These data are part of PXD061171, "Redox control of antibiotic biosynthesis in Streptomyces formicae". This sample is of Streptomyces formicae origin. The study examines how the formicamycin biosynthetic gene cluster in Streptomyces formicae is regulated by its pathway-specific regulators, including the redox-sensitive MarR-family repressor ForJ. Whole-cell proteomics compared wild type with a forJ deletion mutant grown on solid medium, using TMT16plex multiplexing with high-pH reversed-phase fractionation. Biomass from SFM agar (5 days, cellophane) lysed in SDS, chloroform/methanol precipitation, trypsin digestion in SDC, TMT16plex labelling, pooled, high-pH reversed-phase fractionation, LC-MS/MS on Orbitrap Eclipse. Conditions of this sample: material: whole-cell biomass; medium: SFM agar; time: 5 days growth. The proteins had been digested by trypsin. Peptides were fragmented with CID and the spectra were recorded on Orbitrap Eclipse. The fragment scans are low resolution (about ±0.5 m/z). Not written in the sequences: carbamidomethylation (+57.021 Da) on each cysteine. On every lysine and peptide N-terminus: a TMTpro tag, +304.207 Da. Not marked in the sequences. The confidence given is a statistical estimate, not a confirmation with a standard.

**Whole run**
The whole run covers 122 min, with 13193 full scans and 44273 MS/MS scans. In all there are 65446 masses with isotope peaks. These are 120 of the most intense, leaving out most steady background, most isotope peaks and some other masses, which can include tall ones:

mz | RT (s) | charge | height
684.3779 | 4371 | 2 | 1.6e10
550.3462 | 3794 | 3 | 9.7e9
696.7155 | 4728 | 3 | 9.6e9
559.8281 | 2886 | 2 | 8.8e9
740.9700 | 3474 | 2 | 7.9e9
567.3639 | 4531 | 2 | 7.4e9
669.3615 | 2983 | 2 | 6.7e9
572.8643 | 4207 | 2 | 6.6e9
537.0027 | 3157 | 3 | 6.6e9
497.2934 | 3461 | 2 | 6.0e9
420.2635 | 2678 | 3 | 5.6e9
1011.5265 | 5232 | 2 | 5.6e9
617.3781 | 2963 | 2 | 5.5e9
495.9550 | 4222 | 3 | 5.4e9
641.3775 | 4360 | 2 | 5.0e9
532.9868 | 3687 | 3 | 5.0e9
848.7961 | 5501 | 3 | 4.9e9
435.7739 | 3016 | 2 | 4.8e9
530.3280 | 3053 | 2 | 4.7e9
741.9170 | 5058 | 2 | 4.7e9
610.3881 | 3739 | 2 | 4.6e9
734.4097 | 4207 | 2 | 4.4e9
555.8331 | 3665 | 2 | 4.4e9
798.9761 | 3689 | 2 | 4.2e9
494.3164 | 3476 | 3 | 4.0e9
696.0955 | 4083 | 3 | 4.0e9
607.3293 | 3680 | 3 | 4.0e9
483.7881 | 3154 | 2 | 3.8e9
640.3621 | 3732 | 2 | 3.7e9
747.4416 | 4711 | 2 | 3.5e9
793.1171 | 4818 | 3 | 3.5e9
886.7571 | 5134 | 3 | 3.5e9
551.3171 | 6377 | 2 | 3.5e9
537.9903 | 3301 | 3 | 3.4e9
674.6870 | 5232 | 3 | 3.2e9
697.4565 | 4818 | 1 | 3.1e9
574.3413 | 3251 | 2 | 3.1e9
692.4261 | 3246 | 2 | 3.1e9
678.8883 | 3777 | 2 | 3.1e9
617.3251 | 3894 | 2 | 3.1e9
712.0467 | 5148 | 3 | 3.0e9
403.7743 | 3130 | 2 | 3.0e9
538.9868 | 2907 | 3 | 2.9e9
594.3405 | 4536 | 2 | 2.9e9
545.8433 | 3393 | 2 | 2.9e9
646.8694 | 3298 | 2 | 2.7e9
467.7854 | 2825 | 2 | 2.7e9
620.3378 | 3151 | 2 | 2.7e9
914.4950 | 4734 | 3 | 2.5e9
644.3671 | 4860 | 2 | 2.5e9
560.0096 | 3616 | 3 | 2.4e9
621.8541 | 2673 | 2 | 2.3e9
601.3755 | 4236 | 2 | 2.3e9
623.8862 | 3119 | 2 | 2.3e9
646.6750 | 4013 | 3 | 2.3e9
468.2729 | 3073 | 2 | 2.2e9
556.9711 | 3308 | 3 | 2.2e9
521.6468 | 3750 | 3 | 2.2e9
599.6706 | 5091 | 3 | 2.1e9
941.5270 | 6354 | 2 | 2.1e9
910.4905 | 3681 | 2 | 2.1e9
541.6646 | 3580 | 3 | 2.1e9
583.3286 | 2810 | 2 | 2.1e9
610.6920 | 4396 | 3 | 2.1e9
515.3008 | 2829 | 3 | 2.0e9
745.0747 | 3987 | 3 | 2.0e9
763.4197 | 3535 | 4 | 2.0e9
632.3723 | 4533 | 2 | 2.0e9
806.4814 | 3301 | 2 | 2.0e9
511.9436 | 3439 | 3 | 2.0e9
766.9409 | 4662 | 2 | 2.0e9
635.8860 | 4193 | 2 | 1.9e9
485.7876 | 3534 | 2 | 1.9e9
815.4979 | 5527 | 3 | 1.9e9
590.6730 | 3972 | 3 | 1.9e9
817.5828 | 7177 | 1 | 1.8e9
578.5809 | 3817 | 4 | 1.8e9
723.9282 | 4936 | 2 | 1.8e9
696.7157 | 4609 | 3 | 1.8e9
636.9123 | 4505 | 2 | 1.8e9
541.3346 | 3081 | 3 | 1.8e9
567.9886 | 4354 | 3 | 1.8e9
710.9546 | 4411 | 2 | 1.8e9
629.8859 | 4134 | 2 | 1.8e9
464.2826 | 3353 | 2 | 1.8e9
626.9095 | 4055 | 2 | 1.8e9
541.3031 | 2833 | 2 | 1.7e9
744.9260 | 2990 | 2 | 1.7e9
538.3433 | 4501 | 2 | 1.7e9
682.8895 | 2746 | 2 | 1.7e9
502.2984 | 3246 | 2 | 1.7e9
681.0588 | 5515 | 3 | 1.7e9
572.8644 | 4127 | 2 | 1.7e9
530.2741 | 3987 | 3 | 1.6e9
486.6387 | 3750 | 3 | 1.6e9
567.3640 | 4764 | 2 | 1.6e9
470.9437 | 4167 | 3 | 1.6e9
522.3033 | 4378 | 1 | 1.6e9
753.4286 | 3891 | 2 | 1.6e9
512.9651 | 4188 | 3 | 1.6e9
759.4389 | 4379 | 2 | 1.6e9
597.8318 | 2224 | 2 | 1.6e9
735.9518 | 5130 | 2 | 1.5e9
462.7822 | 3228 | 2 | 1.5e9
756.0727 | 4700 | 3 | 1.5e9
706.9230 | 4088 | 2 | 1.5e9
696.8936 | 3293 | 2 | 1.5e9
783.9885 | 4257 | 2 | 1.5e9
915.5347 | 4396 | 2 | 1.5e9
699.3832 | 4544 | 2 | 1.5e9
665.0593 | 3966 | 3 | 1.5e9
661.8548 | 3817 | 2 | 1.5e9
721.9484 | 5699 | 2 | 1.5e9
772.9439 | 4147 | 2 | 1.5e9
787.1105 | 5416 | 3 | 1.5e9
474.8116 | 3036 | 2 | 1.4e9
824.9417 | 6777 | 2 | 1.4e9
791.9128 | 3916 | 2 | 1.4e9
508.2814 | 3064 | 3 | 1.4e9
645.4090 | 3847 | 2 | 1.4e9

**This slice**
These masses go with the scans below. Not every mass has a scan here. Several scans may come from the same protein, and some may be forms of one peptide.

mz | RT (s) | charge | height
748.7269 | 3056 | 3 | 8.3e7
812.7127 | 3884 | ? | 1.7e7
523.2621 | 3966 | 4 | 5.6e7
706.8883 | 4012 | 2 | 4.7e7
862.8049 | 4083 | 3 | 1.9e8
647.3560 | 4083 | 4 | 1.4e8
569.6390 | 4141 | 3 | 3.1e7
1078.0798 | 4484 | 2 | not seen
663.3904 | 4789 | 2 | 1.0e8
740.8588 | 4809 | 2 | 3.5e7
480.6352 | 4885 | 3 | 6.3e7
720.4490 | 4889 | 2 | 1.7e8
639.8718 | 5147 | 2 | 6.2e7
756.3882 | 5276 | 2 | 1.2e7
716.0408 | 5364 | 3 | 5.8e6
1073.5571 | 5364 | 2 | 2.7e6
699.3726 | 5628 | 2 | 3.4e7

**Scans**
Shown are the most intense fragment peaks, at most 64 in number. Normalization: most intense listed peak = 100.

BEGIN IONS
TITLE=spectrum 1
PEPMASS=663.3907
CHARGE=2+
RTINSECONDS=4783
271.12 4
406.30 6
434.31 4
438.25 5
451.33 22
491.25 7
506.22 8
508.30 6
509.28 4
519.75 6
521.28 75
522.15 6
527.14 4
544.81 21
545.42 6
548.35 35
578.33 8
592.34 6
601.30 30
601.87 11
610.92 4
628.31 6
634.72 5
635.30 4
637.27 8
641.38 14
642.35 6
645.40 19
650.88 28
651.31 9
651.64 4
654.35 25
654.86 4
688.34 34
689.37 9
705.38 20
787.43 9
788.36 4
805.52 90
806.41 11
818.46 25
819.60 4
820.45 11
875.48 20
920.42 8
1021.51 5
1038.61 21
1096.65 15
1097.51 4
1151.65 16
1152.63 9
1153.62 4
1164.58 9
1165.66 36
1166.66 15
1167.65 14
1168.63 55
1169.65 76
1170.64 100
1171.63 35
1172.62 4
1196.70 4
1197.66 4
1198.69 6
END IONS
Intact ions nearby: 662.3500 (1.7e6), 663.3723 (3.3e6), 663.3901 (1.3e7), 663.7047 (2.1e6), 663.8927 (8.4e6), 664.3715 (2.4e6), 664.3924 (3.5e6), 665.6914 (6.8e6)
Assignments: y3 = 451.33, y4 = 508.30, y7 = 805.52, y8 = 920.42, b1 = 406.30, b2 = 521.28, b3 = 592.34, b4 = 705.38, b5 = 818.46, b6 = 875.48, b7 = 1038.61, b8 = 1151.65, y2-NH3 = 271.12, y3-NH3 = 434.31, y4-NH3 = 491.25, y7-H2O = 787.43, b7-NH3 = 1021.51, prec-H2O(2+) = 654.35, b2 iso1 = 522.15, y7 iso1 = 806.41, b5 iso1 = 819.60, b8 iso1 = 1152.63
Candidate: TDALIGYLR
ID confidence: confident, 99%
Protein: Gluconate dehydratase (KY5_6807c, A0A291QK64)

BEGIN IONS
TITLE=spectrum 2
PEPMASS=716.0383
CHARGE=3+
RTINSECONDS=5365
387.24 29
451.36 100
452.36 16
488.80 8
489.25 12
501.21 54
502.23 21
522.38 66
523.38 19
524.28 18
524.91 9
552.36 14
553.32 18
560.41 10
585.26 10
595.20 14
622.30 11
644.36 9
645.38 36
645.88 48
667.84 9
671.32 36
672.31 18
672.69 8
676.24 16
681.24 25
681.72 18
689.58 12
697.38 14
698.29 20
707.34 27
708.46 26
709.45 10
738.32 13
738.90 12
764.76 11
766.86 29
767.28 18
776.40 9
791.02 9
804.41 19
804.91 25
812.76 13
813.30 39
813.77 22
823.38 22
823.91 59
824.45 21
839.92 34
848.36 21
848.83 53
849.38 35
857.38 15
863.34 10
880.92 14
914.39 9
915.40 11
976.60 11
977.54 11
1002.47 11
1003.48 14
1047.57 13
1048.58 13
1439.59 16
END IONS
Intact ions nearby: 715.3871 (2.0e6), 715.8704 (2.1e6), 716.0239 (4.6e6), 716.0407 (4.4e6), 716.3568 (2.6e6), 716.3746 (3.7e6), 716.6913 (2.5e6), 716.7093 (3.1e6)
Assignments: y3 = 387.24, y4 = 501.21, y6 = 671.32, y7 = 857.38, y8 = 914.39, b5 = 863.34, b6 = 976.60, b6(2+) = 488.80, b7 = 1047.57, b10(2+) = 645.38, b11(2+) = 738.32, b12(2+) = 766.86, b13(2+) = 823.91, b14(2+) = 880.92, y4 iso1 = 502.23, y6 iso1 = 672.31
Candidate: LWSGDIAGQGWGINPDR
ID confidence: probable, 90%
Protein: Putative secreted alkaline phosphatase (KY5_0421, A0A291Q135)

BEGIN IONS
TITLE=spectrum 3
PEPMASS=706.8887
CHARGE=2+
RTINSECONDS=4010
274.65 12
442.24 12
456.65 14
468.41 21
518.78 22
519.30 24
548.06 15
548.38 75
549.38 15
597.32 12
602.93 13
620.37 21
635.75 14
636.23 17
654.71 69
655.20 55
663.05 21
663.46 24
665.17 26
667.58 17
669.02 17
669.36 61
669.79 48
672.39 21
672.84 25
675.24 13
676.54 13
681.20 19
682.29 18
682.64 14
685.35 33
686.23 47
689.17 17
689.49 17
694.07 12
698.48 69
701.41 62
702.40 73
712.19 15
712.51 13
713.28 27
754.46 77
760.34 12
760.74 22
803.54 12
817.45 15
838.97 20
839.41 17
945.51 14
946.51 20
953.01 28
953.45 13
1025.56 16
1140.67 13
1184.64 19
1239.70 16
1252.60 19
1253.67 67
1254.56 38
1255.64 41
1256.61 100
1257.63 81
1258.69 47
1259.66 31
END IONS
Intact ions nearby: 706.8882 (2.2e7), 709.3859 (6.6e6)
Assignments: y7 = 701.41, y9 = 945.51, b1 = 468.41, b2 = 597.32, b3 = 712.19
Candidate: YEDAGALLTR
ID confidence: probable, 90%
Protein: Tetratricopeptide repeat domain-containing protein (KY5_5346, A0A291QFV3)

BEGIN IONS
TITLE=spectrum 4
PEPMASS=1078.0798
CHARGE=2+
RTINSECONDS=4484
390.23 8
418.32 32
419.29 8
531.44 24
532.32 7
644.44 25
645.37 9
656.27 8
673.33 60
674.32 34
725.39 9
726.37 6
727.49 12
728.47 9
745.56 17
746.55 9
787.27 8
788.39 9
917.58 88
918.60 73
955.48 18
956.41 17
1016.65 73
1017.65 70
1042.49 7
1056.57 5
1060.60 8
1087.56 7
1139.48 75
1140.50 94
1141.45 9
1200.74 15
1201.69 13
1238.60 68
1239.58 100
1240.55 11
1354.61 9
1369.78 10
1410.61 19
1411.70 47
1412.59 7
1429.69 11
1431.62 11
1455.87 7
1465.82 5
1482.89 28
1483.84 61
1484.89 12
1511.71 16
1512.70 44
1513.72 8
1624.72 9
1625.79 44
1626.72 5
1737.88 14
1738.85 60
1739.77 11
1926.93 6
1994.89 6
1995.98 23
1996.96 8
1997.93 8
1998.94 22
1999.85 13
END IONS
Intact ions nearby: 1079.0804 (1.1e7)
Assignments: y6 = 673.33, y7 = 787.27, y9 = 955.48, y10 = 1042.49, y11 = 1139.48, y12 = 1238.60, y14 = 1410.61, y15 = 1511.71, y16 = 1624.72, y17 = 1737.88, b1 = 418.32, b2 = 531.44, b3 = 644.44, b4 = 745.56, b6 = 917.58, b7 = 1016.65, b9 = 1200.74, b12 = 1482.89, y6-NH3 = 656.27, b4-H2O = 727.49, b12-NH3 = 1465.82, a1 = 390.23, b1 iso1 = 419.29, b2 iso1 = 532.32, b3 iso1 = 645.37, y6 iso1 = 674.32, b4 iso1 = 746.55, b9 iso1 = 1201.69
Candidate: IILTGDVPSPANPPSGCR
ID confidence: confident, 99%
Protein: Oligopeptide transport ATP-binding protein OppF (KY5_5215, A0A291QFJ7)

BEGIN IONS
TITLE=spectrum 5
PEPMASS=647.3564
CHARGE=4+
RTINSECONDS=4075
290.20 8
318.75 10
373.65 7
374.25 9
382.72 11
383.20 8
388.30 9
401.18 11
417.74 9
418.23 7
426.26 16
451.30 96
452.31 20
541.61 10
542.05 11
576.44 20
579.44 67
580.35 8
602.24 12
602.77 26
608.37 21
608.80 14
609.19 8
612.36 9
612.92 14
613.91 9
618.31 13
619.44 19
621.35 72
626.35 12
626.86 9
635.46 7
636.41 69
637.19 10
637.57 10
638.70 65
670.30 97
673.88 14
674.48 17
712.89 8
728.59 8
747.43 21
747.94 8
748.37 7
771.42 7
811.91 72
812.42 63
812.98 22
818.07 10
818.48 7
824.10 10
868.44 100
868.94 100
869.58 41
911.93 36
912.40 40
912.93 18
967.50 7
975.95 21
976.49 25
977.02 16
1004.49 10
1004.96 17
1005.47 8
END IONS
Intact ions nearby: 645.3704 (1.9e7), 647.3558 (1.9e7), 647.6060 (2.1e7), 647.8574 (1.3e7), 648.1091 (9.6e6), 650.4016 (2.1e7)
Assignments: y1 = 451.30, y2 = 579.44, y2(2+) = 290.20, y3 = 636.41, y3(2+) = 318.75, y4(2+) = 382.72, y5(2+) = 426.26, y8(2+) = 621.35, b9(2+) = 673.88, b11(2+) = 811.91, b12(2+) = 868.94, b13(2+) = 912.40, b14(2+) = 976.49, b15(2+) = 1004.96, y3-H2O = 618.31, y3-NH3 = 619.44, b10(2+) or y4-NH3 = 747.43, y1 iso1 = 452.31, y2 iso1 = 580.35
Candidate: TLEEGQRVEFEISQGQK
ID confidence: confident, 99%
Protein: Cold shock protein CspA (KY5_3670c, A0A291QAV4)

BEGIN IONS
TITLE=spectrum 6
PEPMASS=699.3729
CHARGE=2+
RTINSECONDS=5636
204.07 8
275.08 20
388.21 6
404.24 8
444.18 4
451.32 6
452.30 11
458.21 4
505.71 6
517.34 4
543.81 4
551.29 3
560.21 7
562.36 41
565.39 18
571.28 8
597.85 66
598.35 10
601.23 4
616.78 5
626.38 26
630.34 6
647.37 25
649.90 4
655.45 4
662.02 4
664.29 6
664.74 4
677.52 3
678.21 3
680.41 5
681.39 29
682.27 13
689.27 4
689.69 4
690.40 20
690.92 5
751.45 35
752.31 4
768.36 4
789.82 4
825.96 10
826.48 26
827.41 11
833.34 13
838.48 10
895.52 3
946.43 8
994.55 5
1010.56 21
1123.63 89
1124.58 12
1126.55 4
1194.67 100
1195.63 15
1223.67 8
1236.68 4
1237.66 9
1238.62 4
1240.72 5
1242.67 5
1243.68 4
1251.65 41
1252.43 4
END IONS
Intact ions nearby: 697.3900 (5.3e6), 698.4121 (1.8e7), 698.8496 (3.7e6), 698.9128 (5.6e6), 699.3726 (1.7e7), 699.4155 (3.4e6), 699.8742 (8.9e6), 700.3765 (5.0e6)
Assignments: y2 = 204.07, y3 = 275.08, y4 = 388.21, y6 = 560.21, y7 = 647.37, y8 = 833.34, y9 = 946.43, b1 = 452.30, b2 = 565.39, b3 = 751.45, b4 = 838.48, b5 = 895.52, b6 = 1010.56, b7 = 1123.63, b8 = 1194.67, b9 = 1251.65, y7-NH3 = 630.34, a9 = 1223.67, prec-H2O(2+) = 690.40, b3 iso1 = 752.31, b7 iso1 = 1124.58, b8 iso1 = 1195.63
Candidate: FLWSGDIAGQ
ID confidence: confident, 99%
Protein: Putative secreted alkaline phosphatase (KY5_0421, A0A291Q135)

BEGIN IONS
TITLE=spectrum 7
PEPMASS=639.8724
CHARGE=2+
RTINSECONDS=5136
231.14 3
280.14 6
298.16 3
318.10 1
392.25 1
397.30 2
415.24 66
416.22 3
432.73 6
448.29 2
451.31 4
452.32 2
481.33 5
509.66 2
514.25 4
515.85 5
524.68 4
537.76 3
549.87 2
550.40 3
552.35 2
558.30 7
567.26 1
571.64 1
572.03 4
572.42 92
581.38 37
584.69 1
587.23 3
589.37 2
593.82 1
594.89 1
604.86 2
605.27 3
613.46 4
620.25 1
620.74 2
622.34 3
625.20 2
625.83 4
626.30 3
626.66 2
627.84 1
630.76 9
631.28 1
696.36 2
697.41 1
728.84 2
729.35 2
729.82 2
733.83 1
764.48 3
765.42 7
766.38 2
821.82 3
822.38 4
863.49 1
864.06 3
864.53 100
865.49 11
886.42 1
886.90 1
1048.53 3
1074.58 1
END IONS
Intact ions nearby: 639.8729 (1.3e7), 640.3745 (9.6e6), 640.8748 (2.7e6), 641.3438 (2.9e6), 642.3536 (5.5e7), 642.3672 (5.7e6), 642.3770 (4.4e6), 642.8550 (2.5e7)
Assignments: y2 = 231.14, y4 = 415.24, y5 = 514.25, b4 = 765.42, b5 = 864.53, b7 = 1048.53, y4-H2O = 397.30, prec-H2O(2+) = 630.76, y4 iso1 = 416.22, b4 iso1 = 766.38, b5 iso1 = 865.49
Candidate: FNAQVPSIV
ID confidence: confident, 99%
Protein: Putative secreted alkaline phosphatase (KY5_0421, A0A291Q135)

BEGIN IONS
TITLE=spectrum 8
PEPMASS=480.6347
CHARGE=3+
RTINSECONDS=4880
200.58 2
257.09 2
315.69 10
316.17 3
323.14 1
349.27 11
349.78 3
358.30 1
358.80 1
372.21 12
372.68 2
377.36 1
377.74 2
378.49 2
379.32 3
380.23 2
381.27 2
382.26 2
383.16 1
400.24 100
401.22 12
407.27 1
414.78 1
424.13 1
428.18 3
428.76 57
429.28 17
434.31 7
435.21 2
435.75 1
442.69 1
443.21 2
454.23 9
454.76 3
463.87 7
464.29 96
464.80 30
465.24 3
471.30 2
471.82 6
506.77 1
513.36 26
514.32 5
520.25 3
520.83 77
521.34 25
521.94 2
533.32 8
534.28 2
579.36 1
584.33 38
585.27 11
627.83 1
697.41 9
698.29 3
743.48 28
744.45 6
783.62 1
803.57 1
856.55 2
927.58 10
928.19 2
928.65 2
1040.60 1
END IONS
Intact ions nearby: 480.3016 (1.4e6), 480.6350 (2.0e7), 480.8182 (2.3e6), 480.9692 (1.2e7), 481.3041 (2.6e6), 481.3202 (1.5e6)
Assignments: y3 = 400.24, y3(2+) = 200.58, y4 = 513.36, y5 = 584.33, y6 = 697.41, y6(2+) = 349.27, y8(2+) = 454.23, b1 = 434.31, b2 = 533.32, b3(2+) = 315.69, b4 = 743.48, b4(2+) = 372.21, b5 = 856.55, b5(2+) = 428.76, b6 = 927.58, b6(2+) = 464.29, b7(2+) = 520.83, y3-H2O = 382.26, y3 iso1 = 401.22, b1 iso1 = 435.21, y4 iso1 = 514.32, b2 iso1 = 534.28, y5 iso1 = 585.27, y6 iso1 = 698.29, b4 iso1 = 744.45
Candidate: EVPLLAIPQR
ID confidence: confident, 99%
Protein: Oligopeptide transport ATP-binding protein OppF (KY5_5215, A0A291QFJ7)

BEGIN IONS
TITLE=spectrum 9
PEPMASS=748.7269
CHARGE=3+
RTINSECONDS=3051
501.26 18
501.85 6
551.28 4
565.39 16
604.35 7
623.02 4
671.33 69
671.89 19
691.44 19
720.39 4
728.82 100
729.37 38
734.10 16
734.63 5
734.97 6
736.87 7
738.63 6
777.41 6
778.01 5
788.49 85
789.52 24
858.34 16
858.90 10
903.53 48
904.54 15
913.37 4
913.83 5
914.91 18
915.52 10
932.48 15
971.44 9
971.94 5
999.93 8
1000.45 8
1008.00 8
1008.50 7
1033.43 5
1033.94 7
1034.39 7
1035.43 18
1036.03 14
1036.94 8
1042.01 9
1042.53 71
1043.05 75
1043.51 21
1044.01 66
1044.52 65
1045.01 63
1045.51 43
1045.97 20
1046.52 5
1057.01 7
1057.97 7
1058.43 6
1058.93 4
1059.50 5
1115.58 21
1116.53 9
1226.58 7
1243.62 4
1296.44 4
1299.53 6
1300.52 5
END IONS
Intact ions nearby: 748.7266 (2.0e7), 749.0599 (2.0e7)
Assignments: y9 = 903.53, y11 = 1115.58, y12 = 1243.62, y15(2+) = 777.41, b3 = 604.35, b4 = 691.44, b8(2+) = 565.39, b10(2+) = 671.33, b14(2+) = 858.34, b15(2+) = 914.91, b16(2+) = 971.44, b18(2+) = 1035.43, y14(2+) or b11(2+) = 728.82, y8 or b5 = 788.49, y9 iso1 = 904.54, y11 iso1 = 1116.53
Candidate: NANSPGRQPDDTTGILGAR
ID confidence: confident, 99%
Protein: Putative secreted alkaline phosphatase (KY5_0421, A0A291Q135)

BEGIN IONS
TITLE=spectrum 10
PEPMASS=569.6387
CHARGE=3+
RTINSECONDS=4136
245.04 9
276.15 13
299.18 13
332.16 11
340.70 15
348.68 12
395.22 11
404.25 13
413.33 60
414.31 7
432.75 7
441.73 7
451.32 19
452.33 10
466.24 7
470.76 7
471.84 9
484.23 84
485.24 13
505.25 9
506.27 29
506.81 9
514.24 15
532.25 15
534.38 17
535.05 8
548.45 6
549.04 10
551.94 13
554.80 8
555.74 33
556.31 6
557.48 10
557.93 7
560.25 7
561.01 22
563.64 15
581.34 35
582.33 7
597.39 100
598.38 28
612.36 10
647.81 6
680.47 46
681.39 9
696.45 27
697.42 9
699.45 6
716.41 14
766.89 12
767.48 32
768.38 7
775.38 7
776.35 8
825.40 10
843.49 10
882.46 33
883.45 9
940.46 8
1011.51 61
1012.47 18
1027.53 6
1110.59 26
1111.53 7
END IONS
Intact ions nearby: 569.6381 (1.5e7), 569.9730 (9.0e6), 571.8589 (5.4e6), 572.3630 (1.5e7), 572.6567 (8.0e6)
Assignments: y4 = 484.23, y8 = 940.46, y8(2+) = 470.76, b1 = 404.25, b4 = 767.48, b8(2+) = 612.36, b11(2+) = 766.89, y4-H2O = 466.24, prec-H2O(3+) = 563.64, y4 iso1 = 485.24, b4 iso1 = 768.38
Candidate: VFDTGWRGTHAR
ID confidence: unlikely, 30%
Protein: Sensor-like histidine kinase SenX3 (KY5_2829c, A0A291Q8N3), if the peptide is right

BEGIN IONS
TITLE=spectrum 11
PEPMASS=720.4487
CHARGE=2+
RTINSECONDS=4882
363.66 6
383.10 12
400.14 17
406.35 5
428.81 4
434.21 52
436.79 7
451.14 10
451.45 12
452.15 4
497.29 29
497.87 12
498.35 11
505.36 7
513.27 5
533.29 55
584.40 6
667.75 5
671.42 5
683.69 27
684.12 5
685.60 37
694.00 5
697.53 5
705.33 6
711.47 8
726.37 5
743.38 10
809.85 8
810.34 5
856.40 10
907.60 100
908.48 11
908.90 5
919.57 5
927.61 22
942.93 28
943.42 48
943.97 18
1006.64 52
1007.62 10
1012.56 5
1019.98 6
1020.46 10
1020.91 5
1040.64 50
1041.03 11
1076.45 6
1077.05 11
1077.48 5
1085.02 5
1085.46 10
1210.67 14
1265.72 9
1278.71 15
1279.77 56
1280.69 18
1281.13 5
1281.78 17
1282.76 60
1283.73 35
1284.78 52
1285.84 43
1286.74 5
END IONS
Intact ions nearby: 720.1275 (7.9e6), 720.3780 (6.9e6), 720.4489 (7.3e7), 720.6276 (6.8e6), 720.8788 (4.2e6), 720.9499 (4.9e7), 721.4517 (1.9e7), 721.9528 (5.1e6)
The same neutral mass as scan 8, in a different charge state and at about the same time. Recurring here: that scan's b2, b4, b5, b6, y3, y4, y5 and y6.
Assignments: y3 = 400.14, y4 = 513.27, y5 = 584.40, y6 = 697.53, y8 = 907.60, y9 = 1006.64, b1 = 434.21, b2 = 533.29, b4 = 743.38, b5 = 856.40, b6 = 927.61, b7 = 1040.64, b9 = 1265.72, y3-NH3 = 383.10, b4-NH3 = 726.37, a2 = 505.36, a7 = 1012.56, prec-H2O(2+) = 711.47, y8 iso1 = 908.48, y9 iso1 = 1007.62
Candidate: EVPLLAIPQR
ID confidence: confident, 99%
Protein: Oligopeptide transport ATP-binding protein OppF (KY5_5215, A0A291QFJ7)

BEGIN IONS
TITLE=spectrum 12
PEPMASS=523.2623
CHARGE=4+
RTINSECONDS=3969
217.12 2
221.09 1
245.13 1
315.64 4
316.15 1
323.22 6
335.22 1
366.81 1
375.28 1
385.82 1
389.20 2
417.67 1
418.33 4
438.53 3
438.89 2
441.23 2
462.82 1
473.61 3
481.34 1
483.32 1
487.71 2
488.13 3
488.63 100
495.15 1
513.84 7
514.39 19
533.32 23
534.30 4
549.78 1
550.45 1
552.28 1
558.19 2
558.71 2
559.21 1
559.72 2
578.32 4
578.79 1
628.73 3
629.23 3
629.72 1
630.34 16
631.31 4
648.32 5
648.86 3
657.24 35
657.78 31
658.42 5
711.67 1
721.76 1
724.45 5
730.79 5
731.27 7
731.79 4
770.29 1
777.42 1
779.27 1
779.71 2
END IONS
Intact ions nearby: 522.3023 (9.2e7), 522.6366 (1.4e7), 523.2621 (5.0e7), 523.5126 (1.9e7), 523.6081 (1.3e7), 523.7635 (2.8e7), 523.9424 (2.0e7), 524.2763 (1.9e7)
Assignments: y3 = 441.23, y9(2+) = 578.32, y10(2+) = 628.73, y11(2+) = 657.24, y12(2+) = 730.79, b1 = 418.33, b2 = 533.32, b3 = 630.34, y13-NH3(3+) or y13-H2O(3+) = 514.39, b2 iso1 = 534.30, b3 iso1 = 631.31
Candidate: IDPFGTGHYELDHER
ID confidence: confident, 99%
Protein: Gluconate dehydratase (KY5_6807c, A0A291QK64)

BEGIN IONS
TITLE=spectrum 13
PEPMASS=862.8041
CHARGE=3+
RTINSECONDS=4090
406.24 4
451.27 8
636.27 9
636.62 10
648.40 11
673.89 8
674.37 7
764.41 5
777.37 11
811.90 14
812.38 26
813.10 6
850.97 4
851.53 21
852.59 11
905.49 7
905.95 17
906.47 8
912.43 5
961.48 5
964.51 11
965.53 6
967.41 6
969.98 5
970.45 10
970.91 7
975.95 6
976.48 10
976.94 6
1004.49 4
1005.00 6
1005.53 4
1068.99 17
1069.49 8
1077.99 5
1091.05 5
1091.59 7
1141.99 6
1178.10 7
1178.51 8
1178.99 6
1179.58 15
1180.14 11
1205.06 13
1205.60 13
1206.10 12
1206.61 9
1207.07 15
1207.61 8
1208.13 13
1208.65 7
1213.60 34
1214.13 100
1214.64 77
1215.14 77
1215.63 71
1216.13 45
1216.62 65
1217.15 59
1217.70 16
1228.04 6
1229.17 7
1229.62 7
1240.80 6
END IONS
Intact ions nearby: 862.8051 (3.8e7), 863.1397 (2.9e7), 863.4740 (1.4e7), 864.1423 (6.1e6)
Same neutral mass as scan 5, in a different charge state and at about the same time. Shared peaks include scan 5's b9(2+), b11(2+), b14(2+), b15(2+), y1 and y3.
Assignments: y1 = 451.27, y3 = 636.27, y4 = 764.41, y5 = 851.53, y6 = 964.51, y8 = 1240.80, y13(2+) = 905.95, y14(2+) = 970.45, y16(2+) = 1091.05, b1 = 406.24, b3 = 648.40, b4 = 777.37, b9(2+) = 673.89, b11(2+) = 812.38, b14(2+) = 976.48, b15(2+) = 1004.49, b16(2+) = 1068.99, y5 iso1 = 852.59, y6 iso1 = 965.53
Candidate: TLEEGQRVEFEISQGQK
ID confidence: probable, 90%
Protein: Cold shock protein CspA (KY5_3670c, A0A291QAV4)

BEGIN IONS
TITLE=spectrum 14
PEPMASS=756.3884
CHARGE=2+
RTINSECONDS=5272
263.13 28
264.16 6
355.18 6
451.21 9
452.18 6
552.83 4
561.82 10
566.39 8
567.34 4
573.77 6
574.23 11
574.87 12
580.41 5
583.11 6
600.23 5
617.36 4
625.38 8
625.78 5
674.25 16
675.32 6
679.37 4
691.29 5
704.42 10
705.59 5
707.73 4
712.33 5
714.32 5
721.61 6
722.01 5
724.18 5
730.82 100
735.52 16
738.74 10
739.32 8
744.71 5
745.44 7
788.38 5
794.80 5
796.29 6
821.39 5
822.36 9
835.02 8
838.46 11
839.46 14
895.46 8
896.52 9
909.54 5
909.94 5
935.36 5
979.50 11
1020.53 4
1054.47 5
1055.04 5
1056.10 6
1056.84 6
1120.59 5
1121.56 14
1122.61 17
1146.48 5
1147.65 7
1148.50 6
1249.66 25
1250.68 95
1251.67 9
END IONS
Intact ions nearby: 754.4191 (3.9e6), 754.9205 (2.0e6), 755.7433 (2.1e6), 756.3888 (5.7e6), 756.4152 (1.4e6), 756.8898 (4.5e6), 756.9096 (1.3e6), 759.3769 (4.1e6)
Assignments: y2 = 263.13, y5 = 617.36, y6 = 674.25, y7 = 821.39, y9 = 979.50, b4 = 691.29, b5 = 838.46, b6 = 895.46, b8 = 1121.56, b9 = 1249.66, y5-NH3 = 600.23, y6 iso1 = 675.32
Candidate: LDGTFGPEQPF
ID confidence: probable, 90%
Protein: Putative secreted alkaline phosphatase (KY5_0421, A0A291Q135)

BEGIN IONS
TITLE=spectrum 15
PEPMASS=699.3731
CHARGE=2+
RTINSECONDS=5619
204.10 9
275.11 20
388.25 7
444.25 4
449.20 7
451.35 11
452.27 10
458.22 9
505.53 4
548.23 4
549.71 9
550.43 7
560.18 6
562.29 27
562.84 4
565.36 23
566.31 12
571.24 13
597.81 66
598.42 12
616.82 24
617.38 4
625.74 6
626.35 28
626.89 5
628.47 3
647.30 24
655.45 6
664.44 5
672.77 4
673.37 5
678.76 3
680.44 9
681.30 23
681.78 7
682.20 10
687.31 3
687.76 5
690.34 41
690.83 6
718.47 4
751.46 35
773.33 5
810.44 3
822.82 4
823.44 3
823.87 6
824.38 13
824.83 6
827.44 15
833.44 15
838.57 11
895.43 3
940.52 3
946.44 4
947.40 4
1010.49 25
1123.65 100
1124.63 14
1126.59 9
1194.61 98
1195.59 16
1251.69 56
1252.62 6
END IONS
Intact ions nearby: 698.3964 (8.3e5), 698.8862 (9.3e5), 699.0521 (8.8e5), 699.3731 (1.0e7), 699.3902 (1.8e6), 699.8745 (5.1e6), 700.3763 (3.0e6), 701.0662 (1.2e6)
Same precursor as scan 6 and at about the same time. The peaks in common include that scan's b9, y2, y3, y4, y6, y7, y8 and y9.
Assignments: y2 = 204.10, y3 = 275.11, y4 = 388.25, y6 = 560.18, y7 = 647.30, y8 = 833.44, y9 = 946.44, b1 = 452.27, b2 = 565.36, b3 = 751.46, b4 = 838.57, b5 = 895.43, b6 = 1010.49, b7 = 1123.65, b8 = 1194.61, b9 = 1251.69, a4 = 810.44, prec-H2O(2+) = 690.34, b7 iso1 = 1124.63, b8 iso1 = 1195.59, b9 iso1 = 1252.62
Candidate: FLWSGDIAGQ
ID confidence: confident, 99%
Protein: Putative secreted alkaline phosphatase (KY5_0421, A0A291Q135)

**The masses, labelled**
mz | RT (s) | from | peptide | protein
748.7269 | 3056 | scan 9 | NANSPGRQPDDTTGILGAR | Putative secreted alkaline phosphatase (A0A291Q135)
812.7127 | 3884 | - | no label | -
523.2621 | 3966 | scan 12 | IDPFGTGHYELDHER | Gluconate dehydratase (A0A291QK64)
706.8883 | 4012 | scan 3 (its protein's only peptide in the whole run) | YEDAGALLTR | Tetratricopeptide repeat domain-containing protein (A0A291QFV3) (rests on one peptide)
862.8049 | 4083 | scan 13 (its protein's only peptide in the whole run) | TLEEGQRVEFEISQGQK | Cold shock protein CspA (A0A291QAV4) (rests on one peptide)
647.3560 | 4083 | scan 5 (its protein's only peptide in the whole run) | TLEEGQRVEFEISQGQK | Cold shock protein CspA (A0A291QAV4) (rests on one peptide)
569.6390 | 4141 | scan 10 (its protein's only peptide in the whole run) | VFDTGWRGTHAR (only a guess) | Sensor-like histidine kinase SenX3 (A0A291Q8N3), if the peptide is right (rests on one peptide)
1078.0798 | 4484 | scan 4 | IILTGDVPSPANPPSGCR | Oligopeptide transport ATP-binding protein OppF (A0A291QFJ7)
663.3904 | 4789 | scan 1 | TDALIGYLR | Gluconate dehydratase (A0A291QK64)
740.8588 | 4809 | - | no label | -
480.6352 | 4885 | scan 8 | EVPLLAIPQR | Oligopeptide transport ATP-binding protein OppF (A0A291QFJ7)
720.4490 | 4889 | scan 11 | EVPLLAIPQR | Oligopeptide transport ATP-binding protein OppF (A0A291QFJ7)
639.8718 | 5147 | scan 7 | FNAQVPSIV | Putative secreted alkaline phosphatase (A0A291Q135)
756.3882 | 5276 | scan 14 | LDGTFGPEQPF | Putative secreted alkaline phosphatase (A0A291Q135)
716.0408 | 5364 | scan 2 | LWSGDIAGQGWGINPDR | Putative secreted alkaline phosphatase (A0A291Q135)
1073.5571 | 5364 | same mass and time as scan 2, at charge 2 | LWSGDIAGQGWGINPDR | Putative secreted alkaline phosphatase (A0A291Q135)
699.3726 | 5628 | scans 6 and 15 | FLWSGDIAGQ | Putative secreted alkaline phosphatase (A0A291Q135)

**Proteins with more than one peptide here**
- Scans 1 and 12: 2 peptides of Gluconate dehydratase (KY5_6807c, A0A291QK64). These scans cover residues 41-49 and 152-166 of its 392 residues.
- Scans 2, 6, 7, 9, 14 and 15: 5 peptides of Putative secreted alkaline phosphatase (KY5_0421, A0A291Q135). These scans cover residues 150-167, 243-251, 329-347 and 462-472 of its 526 residues.
- Scans 4, 8 and 11: 2 peptides of Oligopeptide transport ATP-binding protein OppF (KY5_5215, A0A291QFJ7). These scans cover residues 318-335 and 350-359 of its 384 residues.